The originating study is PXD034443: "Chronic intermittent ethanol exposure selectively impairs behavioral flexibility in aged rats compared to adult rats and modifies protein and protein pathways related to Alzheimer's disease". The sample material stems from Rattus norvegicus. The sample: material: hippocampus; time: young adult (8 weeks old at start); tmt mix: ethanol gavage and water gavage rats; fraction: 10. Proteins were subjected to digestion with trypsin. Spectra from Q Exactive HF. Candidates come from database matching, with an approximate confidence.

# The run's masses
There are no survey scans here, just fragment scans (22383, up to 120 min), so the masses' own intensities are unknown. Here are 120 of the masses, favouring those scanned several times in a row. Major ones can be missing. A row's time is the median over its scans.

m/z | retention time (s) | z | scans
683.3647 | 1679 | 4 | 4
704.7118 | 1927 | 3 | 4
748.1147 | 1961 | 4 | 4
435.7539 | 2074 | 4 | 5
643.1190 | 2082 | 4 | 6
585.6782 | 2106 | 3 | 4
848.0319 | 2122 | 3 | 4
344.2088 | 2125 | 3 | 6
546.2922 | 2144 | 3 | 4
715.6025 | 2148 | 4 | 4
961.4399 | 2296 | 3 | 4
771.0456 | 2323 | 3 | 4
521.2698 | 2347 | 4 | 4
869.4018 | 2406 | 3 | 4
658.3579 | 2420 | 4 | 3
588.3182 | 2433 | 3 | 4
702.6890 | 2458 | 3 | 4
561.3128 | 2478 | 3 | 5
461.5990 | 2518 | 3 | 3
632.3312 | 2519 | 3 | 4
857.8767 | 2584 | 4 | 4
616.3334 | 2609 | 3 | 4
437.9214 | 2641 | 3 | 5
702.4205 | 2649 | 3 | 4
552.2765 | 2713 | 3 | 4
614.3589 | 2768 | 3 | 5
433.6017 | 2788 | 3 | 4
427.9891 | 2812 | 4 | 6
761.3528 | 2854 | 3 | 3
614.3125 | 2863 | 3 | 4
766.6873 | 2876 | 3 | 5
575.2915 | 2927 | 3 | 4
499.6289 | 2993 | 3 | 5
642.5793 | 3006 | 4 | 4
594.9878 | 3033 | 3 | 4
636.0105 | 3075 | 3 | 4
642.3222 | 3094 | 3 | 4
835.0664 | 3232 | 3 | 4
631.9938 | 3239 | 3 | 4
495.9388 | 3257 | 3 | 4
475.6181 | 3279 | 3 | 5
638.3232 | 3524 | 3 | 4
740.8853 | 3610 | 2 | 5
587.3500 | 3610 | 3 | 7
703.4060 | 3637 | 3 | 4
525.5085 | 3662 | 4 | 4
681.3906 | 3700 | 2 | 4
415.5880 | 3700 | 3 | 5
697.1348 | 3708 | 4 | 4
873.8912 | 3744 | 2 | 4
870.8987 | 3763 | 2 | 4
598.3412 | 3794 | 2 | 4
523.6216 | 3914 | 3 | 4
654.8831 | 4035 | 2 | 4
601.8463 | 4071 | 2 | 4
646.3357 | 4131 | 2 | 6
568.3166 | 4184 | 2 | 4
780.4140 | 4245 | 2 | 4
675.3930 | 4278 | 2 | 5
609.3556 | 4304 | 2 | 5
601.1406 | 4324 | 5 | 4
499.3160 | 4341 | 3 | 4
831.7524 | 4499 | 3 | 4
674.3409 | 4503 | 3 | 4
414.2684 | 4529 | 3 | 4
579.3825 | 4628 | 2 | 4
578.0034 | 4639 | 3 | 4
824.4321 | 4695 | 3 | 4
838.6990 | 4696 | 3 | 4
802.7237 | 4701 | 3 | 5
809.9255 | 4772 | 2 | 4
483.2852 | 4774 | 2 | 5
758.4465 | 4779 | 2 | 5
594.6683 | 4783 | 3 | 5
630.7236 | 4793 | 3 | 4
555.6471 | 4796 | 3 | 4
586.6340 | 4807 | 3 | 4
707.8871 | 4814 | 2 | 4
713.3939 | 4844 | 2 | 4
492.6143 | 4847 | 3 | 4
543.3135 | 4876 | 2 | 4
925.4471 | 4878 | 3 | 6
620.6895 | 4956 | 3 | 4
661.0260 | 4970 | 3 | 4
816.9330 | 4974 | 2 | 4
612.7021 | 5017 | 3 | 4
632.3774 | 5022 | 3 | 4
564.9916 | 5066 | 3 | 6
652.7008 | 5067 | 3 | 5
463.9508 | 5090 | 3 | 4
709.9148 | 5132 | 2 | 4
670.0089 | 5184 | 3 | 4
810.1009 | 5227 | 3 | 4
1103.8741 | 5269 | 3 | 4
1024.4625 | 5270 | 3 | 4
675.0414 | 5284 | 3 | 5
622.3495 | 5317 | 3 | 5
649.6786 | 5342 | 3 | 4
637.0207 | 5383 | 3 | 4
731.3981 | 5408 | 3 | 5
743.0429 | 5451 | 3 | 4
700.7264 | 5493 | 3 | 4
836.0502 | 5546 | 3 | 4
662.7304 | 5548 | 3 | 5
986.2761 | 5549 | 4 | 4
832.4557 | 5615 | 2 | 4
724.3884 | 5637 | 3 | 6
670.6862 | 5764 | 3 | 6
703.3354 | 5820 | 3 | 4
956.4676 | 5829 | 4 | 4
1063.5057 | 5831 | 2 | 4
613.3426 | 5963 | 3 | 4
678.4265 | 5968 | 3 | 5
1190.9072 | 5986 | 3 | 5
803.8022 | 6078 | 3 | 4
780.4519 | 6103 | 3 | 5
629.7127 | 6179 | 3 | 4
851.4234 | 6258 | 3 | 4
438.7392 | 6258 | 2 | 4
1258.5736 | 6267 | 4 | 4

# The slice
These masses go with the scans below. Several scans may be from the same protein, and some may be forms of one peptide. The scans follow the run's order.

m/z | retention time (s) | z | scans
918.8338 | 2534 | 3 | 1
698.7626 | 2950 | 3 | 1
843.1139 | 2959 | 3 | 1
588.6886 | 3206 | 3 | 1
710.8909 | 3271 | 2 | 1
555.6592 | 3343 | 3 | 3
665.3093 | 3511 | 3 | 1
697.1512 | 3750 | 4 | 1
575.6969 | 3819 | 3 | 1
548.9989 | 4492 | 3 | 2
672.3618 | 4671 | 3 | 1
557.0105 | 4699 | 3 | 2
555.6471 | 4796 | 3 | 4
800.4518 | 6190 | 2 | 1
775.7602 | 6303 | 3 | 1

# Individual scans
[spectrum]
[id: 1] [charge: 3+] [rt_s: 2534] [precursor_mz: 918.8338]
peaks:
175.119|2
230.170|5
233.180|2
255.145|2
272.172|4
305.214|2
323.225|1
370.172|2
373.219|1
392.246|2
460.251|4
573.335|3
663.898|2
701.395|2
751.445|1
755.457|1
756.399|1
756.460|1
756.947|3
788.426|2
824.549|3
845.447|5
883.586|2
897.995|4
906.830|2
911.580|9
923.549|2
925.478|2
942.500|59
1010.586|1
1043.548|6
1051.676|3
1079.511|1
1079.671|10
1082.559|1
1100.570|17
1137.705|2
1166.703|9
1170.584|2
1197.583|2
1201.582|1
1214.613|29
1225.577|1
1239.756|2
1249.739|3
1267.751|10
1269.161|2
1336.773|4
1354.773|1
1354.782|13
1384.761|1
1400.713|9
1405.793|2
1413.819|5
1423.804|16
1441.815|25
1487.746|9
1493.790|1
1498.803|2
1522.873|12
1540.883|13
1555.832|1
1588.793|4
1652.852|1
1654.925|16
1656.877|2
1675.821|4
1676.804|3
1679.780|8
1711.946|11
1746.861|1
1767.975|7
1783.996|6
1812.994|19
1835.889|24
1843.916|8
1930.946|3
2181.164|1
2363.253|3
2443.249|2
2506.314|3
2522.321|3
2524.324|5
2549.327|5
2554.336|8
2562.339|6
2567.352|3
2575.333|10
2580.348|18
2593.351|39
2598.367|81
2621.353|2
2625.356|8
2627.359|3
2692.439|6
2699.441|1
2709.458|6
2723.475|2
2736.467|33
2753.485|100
What it could be:
* [TMTpro]-SK[TMTpro]SPASTSSVNGTPGSQLSTPR: 0.99
From: Serine/threonine-protein kinase DCLK1 (Dclk1, A0A8I5ZWQ8)
Fragment annotation:
y9	942.500
y12	1214.613
b9	1441.815
b13	1812.994
y11	1100.570
b9-H2O	1423.804
b11	1654.925
b10	1540.883
b8	1354.782
b10-H2O	1522.873
b12	1711.946
b5	1079.671
b7	1267.751
b6	1166.703
b3	911.580
y15	1487.746
y14	1400.713
y19	1843.916
y10	1043.548
a9	1413.819
y8	845.447
y17	1675.821
y2	272.172
y16	1588.793
b8-H2O	1336.773
b13-H2O²⁺	897.995
y4	460.251
a5	1051.676
b2	824.549
y20	1930.946
b7-H2O	1249.739
y5	573.335
y21	2363.253
intact tag	305.214
y7	788.426
a3	883.586
y2-NH3	255.145
y12-NH3	1197.583
y9-NH3	925.478
a7	1239.756
y1	175.119
b1	392.246
NGTP internal	370.172
y6	701.395
y11-H2O	1082.559
y3	373.219
y18	1746.861

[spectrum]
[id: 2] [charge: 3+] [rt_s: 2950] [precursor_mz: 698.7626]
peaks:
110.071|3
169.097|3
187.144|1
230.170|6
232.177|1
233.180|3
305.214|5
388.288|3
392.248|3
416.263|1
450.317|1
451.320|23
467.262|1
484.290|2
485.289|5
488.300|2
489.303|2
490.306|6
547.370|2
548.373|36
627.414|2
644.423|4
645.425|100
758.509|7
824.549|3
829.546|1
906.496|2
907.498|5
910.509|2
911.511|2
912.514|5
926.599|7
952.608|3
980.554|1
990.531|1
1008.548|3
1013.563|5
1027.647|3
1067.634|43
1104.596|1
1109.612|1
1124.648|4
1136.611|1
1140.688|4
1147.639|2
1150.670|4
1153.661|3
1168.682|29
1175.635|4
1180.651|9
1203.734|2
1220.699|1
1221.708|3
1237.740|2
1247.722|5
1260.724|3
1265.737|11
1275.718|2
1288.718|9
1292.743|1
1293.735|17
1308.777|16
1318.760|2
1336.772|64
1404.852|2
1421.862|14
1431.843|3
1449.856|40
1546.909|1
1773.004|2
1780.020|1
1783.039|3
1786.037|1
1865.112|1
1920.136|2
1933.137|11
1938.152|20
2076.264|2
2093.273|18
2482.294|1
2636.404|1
What it could be:
* [TMTpro]-SK[TMTpro]QDTPALPPK[TMTpro]: 0.99
From: Epidermal growth factor receptor substrate 15-like 1 (Eps15l1, A0A8I6A726)
Fragment annotation:
y3	645.425
b7	1336.772
b4	1067.634
b8	1449.856
y2	548.373
b5	1168.682
y1	451.320
a7	1308.777
a8	1421.862
b6	1265.737
y6	926.599
y4	758.509
b6-H2O	1247.722
intact tag	305.214
b5-H2O	1150.670
a5	1140.688
b3	952.608
b1	392.248
b2	824.549
y7	1027.647
PA internal	169.097
b8-H2O	1431.843
y3-H2O	627.414
a6	1237.740
b7-H2O	1318.760
b9	1546.909
y5	829.546

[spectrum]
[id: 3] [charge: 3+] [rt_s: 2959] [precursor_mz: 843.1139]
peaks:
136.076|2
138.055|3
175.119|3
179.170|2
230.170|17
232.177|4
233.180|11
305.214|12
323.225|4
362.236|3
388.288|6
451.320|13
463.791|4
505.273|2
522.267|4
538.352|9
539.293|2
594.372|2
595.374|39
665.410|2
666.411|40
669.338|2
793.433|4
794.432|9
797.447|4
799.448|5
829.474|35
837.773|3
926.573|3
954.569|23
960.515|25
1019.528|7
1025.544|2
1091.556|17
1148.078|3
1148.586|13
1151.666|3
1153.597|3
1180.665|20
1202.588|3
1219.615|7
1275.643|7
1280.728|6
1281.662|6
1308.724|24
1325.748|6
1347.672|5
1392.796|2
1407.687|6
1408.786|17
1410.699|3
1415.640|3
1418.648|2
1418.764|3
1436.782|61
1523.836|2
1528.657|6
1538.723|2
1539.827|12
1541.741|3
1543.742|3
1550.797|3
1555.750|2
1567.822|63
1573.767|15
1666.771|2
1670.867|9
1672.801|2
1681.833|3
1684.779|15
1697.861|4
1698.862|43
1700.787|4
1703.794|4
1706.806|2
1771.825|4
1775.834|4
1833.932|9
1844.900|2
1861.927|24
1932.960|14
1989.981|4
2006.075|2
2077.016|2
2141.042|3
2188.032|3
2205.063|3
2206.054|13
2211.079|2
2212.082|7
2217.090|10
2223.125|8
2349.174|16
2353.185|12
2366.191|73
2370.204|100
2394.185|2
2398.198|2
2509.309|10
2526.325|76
What it could be:
* [TMTpro]-GC[Carbamidomethyl]K[TMTpro]PEQQMMYAGSK[TMTpro]: 0.99
From: Glia maturation factor beta (Gmfb, Q63228) (or a close relative)
Fragment annotation:
b8	1567.822
b7	1436.782
b9	1698.862
y4	666.411
y3	595.374
y5	829.474
y6	960.515
b6	1308.724
b10	1861.927
b3	954.569
b5	1180.665
y7	1091.556
a7	1408.786
y11	1573.767
b11	1932.960
y1	451.320
a8	1539.827
intact tag	305.214
y2	538.352
a10	1833.932
a9	1670.867
y8	1219.615
a6	1280.728
y9	1347.672
b12	1989.981
b2	522.267
a3	926.573
b1	362.236
b8-NH3	1550.797
y8-NH3	1202.588
b7-H2O	1418.764
b9-NH3	1681.833
b13	2077.016
y12	2006.075
imm. Y	136.076
b10-NH3	1844.900
y11-H2O	1555.750

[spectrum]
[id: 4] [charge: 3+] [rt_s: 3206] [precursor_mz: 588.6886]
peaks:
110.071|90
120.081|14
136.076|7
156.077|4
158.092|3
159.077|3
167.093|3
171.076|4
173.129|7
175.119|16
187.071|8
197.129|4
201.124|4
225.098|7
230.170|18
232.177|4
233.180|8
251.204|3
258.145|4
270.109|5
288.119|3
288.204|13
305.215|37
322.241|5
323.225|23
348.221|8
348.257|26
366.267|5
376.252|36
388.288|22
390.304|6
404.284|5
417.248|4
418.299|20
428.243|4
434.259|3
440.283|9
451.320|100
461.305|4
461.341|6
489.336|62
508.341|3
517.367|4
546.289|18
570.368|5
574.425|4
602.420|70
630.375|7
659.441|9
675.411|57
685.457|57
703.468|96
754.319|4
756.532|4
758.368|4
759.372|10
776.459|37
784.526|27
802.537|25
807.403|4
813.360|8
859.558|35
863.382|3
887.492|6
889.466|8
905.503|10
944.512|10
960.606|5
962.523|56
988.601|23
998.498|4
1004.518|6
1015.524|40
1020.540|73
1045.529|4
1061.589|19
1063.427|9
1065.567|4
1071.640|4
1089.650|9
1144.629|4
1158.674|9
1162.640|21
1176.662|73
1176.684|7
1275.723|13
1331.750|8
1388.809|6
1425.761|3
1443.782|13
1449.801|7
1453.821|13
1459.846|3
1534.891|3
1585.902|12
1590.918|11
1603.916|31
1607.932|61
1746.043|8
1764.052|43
What it could be:
* [TMTpro]-AILTVGETSHK[TMTpro]: 0.99
From: Extended synaptotagmin-1 (Esyt1, Q9Z1X1)
Fragment annotation:
y1	451.320
b4	703.468
imm. H	110.071
b3	602.420
b2	489.336
b4-H2O	685.457
y3	675.411
y6	962.523
precursor	1764.052
y4	776.459
intact tag	305.215
b1	376.252
b6	859.558
b5-H2O	784.526
a1	348.257
b5	802.537
b7	988.601
y8	1162.640
y7	1061.589
y9	1275.723
y5	905.503
y6-H2O	944.512
b8	1089.650
b9-H2O	1158.674
GE internal	187.071
b9	1176.684
SH internal	225.098
TV-CO internal	173.129
y5-H2O	887.492
y10	1388.809
a2	461.341
y2-H2O	570.368
GET-H2O internal	270.109
a7	960.606
y8-H2O	1144.629
a3	574.425
TV internal	201.124
b8-H2O	1071.640
TVG internal	258.145
GET internal	288.119
GE-CO internal	159.077

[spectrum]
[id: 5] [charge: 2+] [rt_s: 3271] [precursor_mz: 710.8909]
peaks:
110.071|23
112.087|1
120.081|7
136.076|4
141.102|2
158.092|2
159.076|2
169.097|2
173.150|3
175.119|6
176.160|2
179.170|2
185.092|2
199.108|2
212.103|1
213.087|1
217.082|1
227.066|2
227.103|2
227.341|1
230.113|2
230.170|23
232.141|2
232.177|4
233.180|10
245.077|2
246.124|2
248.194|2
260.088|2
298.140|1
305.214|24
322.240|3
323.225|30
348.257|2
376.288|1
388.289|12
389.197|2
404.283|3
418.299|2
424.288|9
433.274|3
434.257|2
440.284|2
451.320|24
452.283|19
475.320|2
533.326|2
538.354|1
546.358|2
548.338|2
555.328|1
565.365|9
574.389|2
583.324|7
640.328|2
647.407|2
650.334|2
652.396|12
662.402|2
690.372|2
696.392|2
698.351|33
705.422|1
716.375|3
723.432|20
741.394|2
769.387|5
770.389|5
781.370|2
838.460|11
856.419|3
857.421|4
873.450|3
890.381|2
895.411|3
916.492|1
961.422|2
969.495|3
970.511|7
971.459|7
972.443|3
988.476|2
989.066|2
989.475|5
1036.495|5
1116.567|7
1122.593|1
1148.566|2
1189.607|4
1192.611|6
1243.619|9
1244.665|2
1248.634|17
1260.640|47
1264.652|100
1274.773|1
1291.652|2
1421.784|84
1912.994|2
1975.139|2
What it could be:
* [TMTpro]-FMDASNK[TMTpro]: 0.99
From: Ankyrin repeat and sterile alpha motif domain containing 1A (Anks1a, A0A8I6AJG9)
Fragment annotation:
b3	698.351
y1	451.320
intact tag	305.214
y4	723.432
b1	452.283
y3	652.396
y5	838.460
y2	565.365
a1	424.288
b2	583.324
imm. F	120.081
b4 isotope	770.389
b4	769.387
y6	969.495
b5	856.419
a4	741.394
y2-NH3	548.338
y4-H2O	705.422
a2	555.328

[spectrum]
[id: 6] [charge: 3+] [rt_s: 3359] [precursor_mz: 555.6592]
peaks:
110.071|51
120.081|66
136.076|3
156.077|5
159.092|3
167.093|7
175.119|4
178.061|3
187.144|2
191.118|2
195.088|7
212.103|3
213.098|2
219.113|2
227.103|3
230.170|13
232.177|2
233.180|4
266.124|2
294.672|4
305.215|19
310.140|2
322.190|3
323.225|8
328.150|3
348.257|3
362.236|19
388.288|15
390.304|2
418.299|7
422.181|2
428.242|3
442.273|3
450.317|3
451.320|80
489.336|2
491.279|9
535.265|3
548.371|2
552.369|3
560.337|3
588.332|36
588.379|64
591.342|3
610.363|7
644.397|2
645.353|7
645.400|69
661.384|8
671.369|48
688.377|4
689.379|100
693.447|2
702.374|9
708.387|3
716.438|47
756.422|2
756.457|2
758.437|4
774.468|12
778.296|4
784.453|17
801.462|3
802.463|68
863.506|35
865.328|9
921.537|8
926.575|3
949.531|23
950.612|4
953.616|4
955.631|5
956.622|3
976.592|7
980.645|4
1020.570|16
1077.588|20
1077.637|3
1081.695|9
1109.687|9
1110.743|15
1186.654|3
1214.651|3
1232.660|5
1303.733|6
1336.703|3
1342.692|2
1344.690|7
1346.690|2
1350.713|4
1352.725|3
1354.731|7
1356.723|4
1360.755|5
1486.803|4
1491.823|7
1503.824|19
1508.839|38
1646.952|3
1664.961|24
What it could be:
* [TMTpro]-GPETLFAGHK[TMTpro]: 0.99
From: Neurexin-2 (Nrxn2, Q63374)
Fragment annotation:
b4	689.379
y1	451.320
y3	645.400
b5	802.463
imm. F	120.081
y2	588.379
imm. H	110.071
b4-H2O	671.369
y4	716.438
b3	588.332
y5	863.506
precursor	1664.961
b6	949.531
b8	1077.588
intact tag	305.215
b1	362.236
b5-H2O	784.453
b7	1020.570
a5	774.468
a4	661.384
a6	921.537
GH-CO internal	167.093
GH internal	195.088
y6	976.592
y9	1303.733
PE internal	227.103
b9	1214.651
a3	560.337
a9	1186.654
y7	1077.637
PET internal	328.150
FA-CO internal	191.118
PET-H2O internal	310.140
AGH internal	266.124
FA internal	219.113

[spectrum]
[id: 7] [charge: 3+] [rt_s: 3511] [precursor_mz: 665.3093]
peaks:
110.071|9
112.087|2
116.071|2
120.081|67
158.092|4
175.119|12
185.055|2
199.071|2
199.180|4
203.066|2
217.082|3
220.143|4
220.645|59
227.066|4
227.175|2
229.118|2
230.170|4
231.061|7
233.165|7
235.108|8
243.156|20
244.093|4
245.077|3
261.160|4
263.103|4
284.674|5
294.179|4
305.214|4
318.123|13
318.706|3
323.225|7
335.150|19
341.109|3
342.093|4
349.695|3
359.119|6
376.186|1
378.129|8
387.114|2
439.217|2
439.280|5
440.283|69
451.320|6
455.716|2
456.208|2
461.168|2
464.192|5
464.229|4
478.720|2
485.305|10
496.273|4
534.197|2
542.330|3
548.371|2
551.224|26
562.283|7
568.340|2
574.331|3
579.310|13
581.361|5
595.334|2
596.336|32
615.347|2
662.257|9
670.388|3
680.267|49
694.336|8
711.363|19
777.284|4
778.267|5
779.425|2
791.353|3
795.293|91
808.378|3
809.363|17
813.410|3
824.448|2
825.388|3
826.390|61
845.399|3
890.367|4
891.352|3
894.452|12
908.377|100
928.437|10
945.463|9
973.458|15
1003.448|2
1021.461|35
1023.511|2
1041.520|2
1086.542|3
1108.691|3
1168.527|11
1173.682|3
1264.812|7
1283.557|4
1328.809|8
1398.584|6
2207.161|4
What it could be:
* [TMTpro]-YQDDFLLDESEC[Carbamidomethyl]R: 0.99
From: Serine/threonine-protein kinase DCLK1 (Dclk1, A0A8I5ZWQ8)
Fragment annotation:
y7	908.377
y6	795.293
a1	440.283
imm. F	120.081
b4	826.390
y5	680.267
y8	1021.461
b2	596.336
y4	551.224
b3	711.363
y2	335.150
b4-NH3	809.363
b5	973.458
b2-NH3	579.310
y2-NH3	318.123
y1	175.119
y9	1168.527
a5	945.463
y5-H2O	662.257
b3-NH3	694.336
DDF internal	378.129
DF-CO internal	235.108
DD internal	231.061
FL-CO internal	233.165
y11	1398.584
QDD internal	359.119
y6-NH3	778.267
y3	464.192
intact tag	305.214
FL internal	261.160
DF internal	263.103
QD internal	244.093
LL-CO internal	199.180
y1-NH3	158.092
y6-H2O	777.284
y10	1283.557
DE-H2O internal	227.066
y7-H2O	890.367
b6	1086.542
b4-H2O	808.378
DE internal	245.077
y7-NH3	891.352
ES internal	217.082
y4-NH3	534.197
LD internal	229.118
a2	568.340
imm. R-NH3	112.087
ES-H2O internal	199.071
DD-CO internal	203.066
y8-H2O	1003.448
LL internal	227.175
DFL internal	376.186

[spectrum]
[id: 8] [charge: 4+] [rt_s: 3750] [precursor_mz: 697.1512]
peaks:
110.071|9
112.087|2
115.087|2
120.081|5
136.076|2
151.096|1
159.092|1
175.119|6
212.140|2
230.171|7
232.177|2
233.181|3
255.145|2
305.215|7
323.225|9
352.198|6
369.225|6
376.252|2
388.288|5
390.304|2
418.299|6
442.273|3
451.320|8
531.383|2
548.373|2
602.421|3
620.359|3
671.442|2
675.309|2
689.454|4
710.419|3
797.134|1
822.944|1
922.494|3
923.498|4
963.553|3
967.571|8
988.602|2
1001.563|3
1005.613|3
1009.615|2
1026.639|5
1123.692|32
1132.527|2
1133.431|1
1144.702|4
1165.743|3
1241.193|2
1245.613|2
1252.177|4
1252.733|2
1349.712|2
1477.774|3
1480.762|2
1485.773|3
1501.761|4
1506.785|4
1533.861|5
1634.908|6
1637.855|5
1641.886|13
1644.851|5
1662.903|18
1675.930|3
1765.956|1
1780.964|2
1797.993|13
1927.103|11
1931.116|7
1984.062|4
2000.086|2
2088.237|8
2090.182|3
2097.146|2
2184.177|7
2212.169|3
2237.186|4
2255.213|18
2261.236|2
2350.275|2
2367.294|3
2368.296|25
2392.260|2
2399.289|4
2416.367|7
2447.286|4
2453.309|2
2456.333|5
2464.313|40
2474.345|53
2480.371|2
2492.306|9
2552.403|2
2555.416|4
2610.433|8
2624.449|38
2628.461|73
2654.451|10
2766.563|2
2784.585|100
What it could be:
* [TMTpro]-IIASLADRPYEEPPQK[TMTpro]PPR: 0.99
From: Ankyrin repeat and sterile alpha motif domain containing 1A (Anks1a, A0A8I6AJG9)
Fragment annotation:
y7	1123.692
y18	2368.296
y17	2255.213
b12	1662.903
y11	1641.886
y12	1797.993
y16	2184.177
intact tag	305.215
a12	1634.908
y3	369.225
b1	418.299
y1	175.119
y3-NH3	352.198
b11	1533.861
y6	1026.639
y14	1984.062
b8	1144.702
b4	689.454
y17-H2O	2237.186
b3	602.421
y18-H2O	2350.275
y15	2097.146
y2-NH3	255.145
b2	531.383
b7	988.602
a1	390.304
imm. Y	136.076
y12-NH3	1780.964
y8	1252.733
imm. R-NH3	112.087
b4-H2O	671.442
y6-NH3	1009.615
b12-H2O²⁺	822.944

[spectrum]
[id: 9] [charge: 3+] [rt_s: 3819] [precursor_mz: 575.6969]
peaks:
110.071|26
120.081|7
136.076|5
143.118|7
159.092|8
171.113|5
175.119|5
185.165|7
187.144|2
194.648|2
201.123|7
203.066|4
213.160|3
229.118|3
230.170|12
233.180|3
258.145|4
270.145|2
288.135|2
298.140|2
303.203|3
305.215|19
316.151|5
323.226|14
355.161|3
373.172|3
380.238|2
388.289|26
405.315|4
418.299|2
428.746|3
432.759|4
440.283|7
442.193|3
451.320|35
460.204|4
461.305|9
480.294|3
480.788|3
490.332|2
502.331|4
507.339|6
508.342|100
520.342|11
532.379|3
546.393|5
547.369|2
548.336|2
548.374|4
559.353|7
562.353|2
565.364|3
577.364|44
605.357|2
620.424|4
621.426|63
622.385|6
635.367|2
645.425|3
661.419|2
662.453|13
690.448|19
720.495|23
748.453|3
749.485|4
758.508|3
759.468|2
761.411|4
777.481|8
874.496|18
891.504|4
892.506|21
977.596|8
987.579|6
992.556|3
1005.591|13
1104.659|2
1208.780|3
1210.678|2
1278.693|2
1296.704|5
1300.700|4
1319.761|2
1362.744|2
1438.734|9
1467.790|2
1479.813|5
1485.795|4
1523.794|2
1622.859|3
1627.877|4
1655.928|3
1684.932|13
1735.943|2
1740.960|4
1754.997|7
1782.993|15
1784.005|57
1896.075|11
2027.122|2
What it could be:
* K[TMTpro]SGLSDIVLGK[TMTpro]: 0.98
From: Epidermal growth factor receptor substrate 15-like 1 (Eps15l1, A0A8I6A726)
Fragment annotation:
y2	508.342
y3	621.426
b3	577.364
y1	451.320
y4	720.495
b6	892.506
b4	690.448
intact tag	305.215
b6-H2O	874.496
b7	1005.591
a4	662.453
b2	520.342
a7	977.596
b5	777.481
IV-CO internal	185.165
GL-CO internal	143.118
LS internal	201.123
b3-H2O	559.353
b7-H2O	987.579
LSD internal	316.151
GL internal	171.113
SD internal	203.066
SGL internal	258.145
a5	749.485
a1	405.315
b2-H2O	502.331
DI internal	229.118
GLSD internal	373.172
IV internal	213.160
b5-H2O	759.468
LSD-H2O internal	298.140
b5-H2O²⁺	380.238
y2-H2O	490.332
b8	1104.659

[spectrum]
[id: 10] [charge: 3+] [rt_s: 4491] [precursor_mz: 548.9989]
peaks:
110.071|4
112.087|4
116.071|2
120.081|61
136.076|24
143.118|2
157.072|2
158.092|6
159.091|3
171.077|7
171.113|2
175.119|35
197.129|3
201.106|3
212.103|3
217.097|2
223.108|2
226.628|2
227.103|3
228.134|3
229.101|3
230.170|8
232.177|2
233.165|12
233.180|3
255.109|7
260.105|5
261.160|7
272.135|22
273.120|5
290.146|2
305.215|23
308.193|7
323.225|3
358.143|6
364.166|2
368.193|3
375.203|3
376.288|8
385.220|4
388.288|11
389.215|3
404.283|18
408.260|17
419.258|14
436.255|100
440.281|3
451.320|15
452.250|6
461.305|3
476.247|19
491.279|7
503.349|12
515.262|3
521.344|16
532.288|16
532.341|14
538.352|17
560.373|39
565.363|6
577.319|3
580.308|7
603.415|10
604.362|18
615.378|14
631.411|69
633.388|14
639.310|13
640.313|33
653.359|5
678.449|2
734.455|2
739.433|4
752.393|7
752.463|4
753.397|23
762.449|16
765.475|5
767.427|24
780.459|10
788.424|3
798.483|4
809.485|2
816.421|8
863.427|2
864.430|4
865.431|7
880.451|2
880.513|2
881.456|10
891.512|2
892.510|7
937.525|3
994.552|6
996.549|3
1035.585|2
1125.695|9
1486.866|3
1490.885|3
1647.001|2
What it could be:
* [TMTpro]-GELYIGGLSK[TMTpro]: 0.90
From: Neurexin-2 (Nrxn2, Q63374)
Fragment annotation:
imm. Y	136.076
b4	767.427
intact tag	305.215
b3	604.362
y2	538.352
y1	451.320
b2	491.279
b7	994.552
y5	765.475
a4	739.433
b6	937.525
b5	880.513
Probable second peptide in the scan: [TMTpro]-VVGAMQLYSVDR, 3+, precursor 547.97. Ions: y1 175.119, y2 290.146, y3 389.215, y4 476.247, b2 503.349, b3 560.373, b4 631.411, y5 639.310, y6 752.393, b5 762.449, y7 880.451

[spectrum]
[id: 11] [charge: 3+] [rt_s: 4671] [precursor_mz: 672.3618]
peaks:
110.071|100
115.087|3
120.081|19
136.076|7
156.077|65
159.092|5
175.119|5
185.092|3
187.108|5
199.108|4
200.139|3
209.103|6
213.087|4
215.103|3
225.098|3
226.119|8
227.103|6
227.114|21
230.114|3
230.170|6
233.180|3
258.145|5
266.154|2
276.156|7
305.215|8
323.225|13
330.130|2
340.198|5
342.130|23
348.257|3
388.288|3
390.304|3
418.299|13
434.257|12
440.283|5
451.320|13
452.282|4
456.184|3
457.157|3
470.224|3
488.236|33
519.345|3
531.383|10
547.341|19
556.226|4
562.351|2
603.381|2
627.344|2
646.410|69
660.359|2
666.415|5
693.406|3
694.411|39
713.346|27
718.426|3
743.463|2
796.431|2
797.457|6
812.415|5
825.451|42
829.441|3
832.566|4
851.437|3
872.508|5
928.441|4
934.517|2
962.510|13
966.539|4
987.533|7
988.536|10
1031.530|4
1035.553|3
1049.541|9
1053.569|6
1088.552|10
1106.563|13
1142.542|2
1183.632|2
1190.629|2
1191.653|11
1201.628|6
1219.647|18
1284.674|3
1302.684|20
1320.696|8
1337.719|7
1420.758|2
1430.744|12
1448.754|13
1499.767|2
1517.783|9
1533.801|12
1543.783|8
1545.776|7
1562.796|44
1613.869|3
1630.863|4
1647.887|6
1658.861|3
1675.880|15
What it could be:
* [TMTpro]-EIFMHSGLTQNLLAH: 0.99
From: Epidermal growth factor receptor substrate 15-like 1 (Eps15l1, A0A8I6A726)
Fragment annotation:
imm. H	110.071
y1	156.077
b11	1562.796
b4	825.451
b3	694.411
y2	227.114
b9-H2O	1302.684
imm. F	120.081
b2	547.341
b8	1219.647
b12	1675.880
b5	962.510
b7	1106.563
b10	1448.754
b1	434.257
b10-H2O	1430.744
a8	1191.653
b7-H2O	1088.552
b6	1049.541
intact tag	305.215
b9	1320.696
b11-NH3	1545.776
a12	1647.887
b8-H2O	1201.628
a4	797.457
y2-H2O	209.103
y10	1053.569
SGL internal	258.145
a3	666.415
y3	340.198
b6-H2O	1031.530
y9	966.539
HS internal	225.098
y10-H2O	1035.553
TQ internal	230.114
b12-NH3	1658.861
b12-H2O²⁺	829.441
a2	519.345
a5	934.517
y7	796.431
a10	1420.758
y11	1190.629

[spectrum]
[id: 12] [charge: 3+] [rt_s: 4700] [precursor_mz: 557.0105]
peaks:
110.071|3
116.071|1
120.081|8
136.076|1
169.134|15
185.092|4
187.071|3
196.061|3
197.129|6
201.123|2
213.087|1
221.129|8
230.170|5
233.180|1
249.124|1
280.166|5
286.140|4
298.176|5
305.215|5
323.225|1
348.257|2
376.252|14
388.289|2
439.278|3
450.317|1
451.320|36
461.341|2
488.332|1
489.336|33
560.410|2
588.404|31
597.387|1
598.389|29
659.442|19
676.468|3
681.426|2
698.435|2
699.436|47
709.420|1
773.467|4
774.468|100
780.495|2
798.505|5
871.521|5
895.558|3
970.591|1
What it could be:
* [TMTpro]-AIVADPVTFK[TMTpro]: 0.99
From: Neurexin-2 (Nrxn2, Q63374)
Fragment annotation:
b5	774.468
y3	699.436
y1	451.320
b2	489.336
b3	588.404
y2	598.389
b4	659.442
PV-CO internal	169.134
b1	376.252
imm. F	120.081
TF-CO internal	221.129
PV internal	197.129
y4	798.505
PVT-H2O internal	280.166
PVT internal	298.176
b6	871.521
intact tag	305.215
DP-CO internal	185.092
VAD internal	286.140
y5-H2O²⁺	439.278
y5	895.558
AD internal	187.071
VT internal	201.123
y4-H2O	780.495
a2	461.341
a1	348.257
y3-H2O	681.426
a3	560.410
b7	970.591
DP internal	213.087
TF internal	249.124

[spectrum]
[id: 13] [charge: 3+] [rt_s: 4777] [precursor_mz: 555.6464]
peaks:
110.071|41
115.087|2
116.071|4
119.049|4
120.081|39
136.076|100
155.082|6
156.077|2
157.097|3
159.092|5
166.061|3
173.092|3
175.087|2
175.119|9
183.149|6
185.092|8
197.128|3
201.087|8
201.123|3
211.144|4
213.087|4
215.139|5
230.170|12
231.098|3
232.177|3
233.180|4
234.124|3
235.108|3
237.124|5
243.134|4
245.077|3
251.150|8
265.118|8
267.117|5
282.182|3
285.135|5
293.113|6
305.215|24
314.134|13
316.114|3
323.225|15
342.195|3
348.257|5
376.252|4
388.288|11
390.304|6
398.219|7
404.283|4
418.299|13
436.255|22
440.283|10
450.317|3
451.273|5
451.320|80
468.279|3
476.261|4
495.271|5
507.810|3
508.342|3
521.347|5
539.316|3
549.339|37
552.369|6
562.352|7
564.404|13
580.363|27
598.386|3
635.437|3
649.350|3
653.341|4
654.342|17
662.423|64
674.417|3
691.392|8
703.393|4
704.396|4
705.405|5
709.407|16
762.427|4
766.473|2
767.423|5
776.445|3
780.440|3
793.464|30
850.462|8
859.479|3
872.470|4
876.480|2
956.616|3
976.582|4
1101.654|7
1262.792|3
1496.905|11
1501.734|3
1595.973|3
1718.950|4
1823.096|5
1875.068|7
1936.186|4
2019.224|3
What it could be:
* [TMTpro]-MILMYEEK[TMTpro]: 0.99
From: Allograft inflammatory factor 1 (Aif1, P55009)
Fragment annotation:
imm. Y	136.076
y1	451.320
b3	662.423
b2	549.339
b4	793.464
y2	580.363
intact tag	305.215
b1	436.255
y3	709.407
y3-H2O	691.392
YE-CO internal	265.118
y2-H2O	562.352
YE internal	293.113
a2	521.347
y4	872.470

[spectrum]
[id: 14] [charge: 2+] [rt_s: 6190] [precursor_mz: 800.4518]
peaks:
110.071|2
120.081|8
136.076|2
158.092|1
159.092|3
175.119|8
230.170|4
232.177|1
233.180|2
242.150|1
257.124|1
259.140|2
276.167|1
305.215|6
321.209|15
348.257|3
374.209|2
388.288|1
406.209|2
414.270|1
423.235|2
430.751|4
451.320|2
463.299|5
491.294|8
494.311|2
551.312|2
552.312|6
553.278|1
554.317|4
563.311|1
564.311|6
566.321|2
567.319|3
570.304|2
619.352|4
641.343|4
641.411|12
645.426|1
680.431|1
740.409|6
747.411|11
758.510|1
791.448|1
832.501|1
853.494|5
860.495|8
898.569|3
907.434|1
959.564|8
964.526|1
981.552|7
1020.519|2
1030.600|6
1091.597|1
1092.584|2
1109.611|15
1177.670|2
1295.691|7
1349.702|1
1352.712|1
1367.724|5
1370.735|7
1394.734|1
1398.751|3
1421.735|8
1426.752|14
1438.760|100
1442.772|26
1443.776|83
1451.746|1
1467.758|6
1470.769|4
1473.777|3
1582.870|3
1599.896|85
What it could be:
* [TMTpro]-WQQIVAFFTR: 0.99
From: Discs large MAGUK scaffold protein 1 (Dlg1, A0A8I6GMS2)
Fragment annotation:
precursor	1599.896
y9	1109.611
b3	747.411
y1	175.119
b5	959.564
imm. F	120.081
b4	860.495
b1	491.294
y8	981.552
b6	1030.600
intact tag	305.215
y6	740.409
y7	853.494
a1	463.299
y5	641.343
b2	619.352
imm. W	159.092
b7	1177.670
y4	570.304
y2-NH3	259.140
y9-NH3	1092.584
y3-NH3	406.209
y3	423.235
y2	276.167
precursor-H2O²⁺	791.448
y4-NH3	553.278
a4	832.501
y8-NH3	964.526
y9-H2O	1091.597
y1-NH3	158.092

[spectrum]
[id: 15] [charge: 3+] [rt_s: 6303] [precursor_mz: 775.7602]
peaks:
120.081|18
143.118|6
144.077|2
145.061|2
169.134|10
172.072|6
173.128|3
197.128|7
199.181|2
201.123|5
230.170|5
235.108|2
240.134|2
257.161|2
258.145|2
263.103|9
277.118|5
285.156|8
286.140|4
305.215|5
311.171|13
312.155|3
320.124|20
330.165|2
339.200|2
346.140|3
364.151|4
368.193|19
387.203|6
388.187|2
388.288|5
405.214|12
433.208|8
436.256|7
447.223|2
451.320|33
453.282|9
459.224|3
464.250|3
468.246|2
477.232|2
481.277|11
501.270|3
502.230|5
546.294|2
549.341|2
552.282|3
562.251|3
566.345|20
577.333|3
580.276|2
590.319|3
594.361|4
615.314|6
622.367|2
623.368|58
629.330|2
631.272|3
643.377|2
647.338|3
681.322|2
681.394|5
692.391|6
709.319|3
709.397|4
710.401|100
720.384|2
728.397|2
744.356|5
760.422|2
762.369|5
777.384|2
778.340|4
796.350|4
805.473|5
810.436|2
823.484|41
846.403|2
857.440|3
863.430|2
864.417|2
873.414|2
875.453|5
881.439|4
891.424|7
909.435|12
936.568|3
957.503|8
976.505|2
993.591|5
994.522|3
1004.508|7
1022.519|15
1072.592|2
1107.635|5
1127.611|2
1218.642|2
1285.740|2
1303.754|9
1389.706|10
What it could be:
* FDGIFESLLPVNGLLSGDK[TMTpro]: 0.99
From: Epidermal growth factor receptor substrate 15-like 1 (Eps15l1, A0A8I6A726)
Fragment annotation:
y4	710.401
y3	623.368
y5	823.484
y1	451.320
b3	320.124
y2	566.345
PVNG internal	368.193
imm. F	120.081
b9	1022.519
PVN internal	311.171
a4	405.214
b8	909.435
PVNGL internal	481.277
PV-CO internal	169.134
b13	1389.706
b2	263.103
y10	1303.754
b4	433.208
NGL internal	285.156
b8-H2O	891.424
PV internal	197.128
b9-H2O	1004.508
y4-H2O	692.391
NG internal	172.072
FE internal	277.118
SL internal	201.123
y7	993.591
y8	1107.635
intact tag	305.215
y5-H2O	805.473
FES internal	364.151
PVNGLL internal	594.361
b7	796.350
b7-H2O	778.340
DGI internal	286.140
a8	881.439
y6	936.568
SL-CO internal	173.128
a9	994.522
FES-H2O internal	346.140
a5	552.282
ESL-H2O internal	312.155
b6	709.319
y10-H2O	1285.740
a2	235.108
IFES internal	477.232
NG-CO internal	144.077
LSG-H2O internal	240.134
b11	1218.642
y10-H2O²⁺	643.377
SG internal	145.061
a6	681.322
b5	580.276
LSG internal	258.145
GIFE internal	447.223
ESL internal	330.165

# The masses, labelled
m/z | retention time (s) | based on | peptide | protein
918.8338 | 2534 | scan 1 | [TMTpro]-SK[TMTpro]SPASTSSVNGTPGSQLSTPR | Dclk1
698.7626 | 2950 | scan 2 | [TMTpro]-SK[TMTpro]QDTPALPPK[TMTpro] | Eps15l1
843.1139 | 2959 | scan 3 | [TMTpro]-GC[Carbamidomethyl]K[TMTpro]PEQQMMYAGSK[TMTpro] | Gmfb (or a close relative)
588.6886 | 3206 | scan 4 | [TMTpro]-AILTVGETSHK[TMTpro] | Esyt1
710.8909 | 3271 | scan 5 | [TMTpro]-FMDASNK[TMTpro] | Anks1a
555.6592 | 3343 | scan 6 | [TMTpro]-GPETLFAGHK[TMTpro] | Nrxn2
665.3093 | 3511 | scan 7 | [TMTpro]-YQDDFLLDESEC[Carbamidomethyl]R | Dclk1
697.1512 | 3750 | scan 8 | [TMTpro]-IIASLADRPYEEPPQK[TMTpro]PPR | Anks1a
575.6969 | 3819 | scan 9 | K[TMTpro]SGLSDIVLGK[TMTpro] | Eps15l1
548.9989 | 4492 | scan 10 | [TMTpro]-GELYIGGLSK[TMTpro] | Nrxn2
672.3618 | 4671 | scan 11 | [TMTpro]-EIFMHSGLTQNLLAH | Eps15l1
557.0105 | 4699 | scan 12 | [TMTpro]-AIVADPVTFK[TMTpro] | Nrxn2
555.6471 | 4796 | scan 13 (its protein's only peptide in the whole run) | [TMTpro]-MILMYEEK[TMTpro] | Aif1 (rests on one peptide)
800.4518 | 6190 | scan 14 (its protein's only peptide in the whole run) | [TMTpro]-WQQIVAFFTR | Dlg1 (rests on one peptide)
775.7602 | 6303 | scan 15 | FDGIFESLLPVNGLLSGDK[TMTpro] | Eps15l1

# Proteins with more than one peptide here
- Scans 1 and 7: 2 peptides of Serine/threonine-protein kinase DCLK1 (Dclk1, A0A8I5ZWQ8). These scans cover residues 265-277 and 305-326 of its 756 residues.
- Scans 2, 9, 11 and 15: 4 peptides of Epidermal growth factor receptor substrate 15-like 1 (Eps15l1, A0A8I6A726). These scans cover residues 45-55, 131-149, 301-315 and 772-782 of its 925 residues.
- Scans 5 and 8: 2 peptides of Ankyrin repeat and sterile alpha motif domain containing 1A (Anks1a, A0A8I6AJG9). These scans cover residues 819-837 and 986-992 of its 1161 residues.
- Scans 6, 10 and 12: 3 peptides of Neurexin-2 (Nrxn2, Q63374). These scans cover residues 811-820, 917-926 and 1040-1049 of its 1715 residues.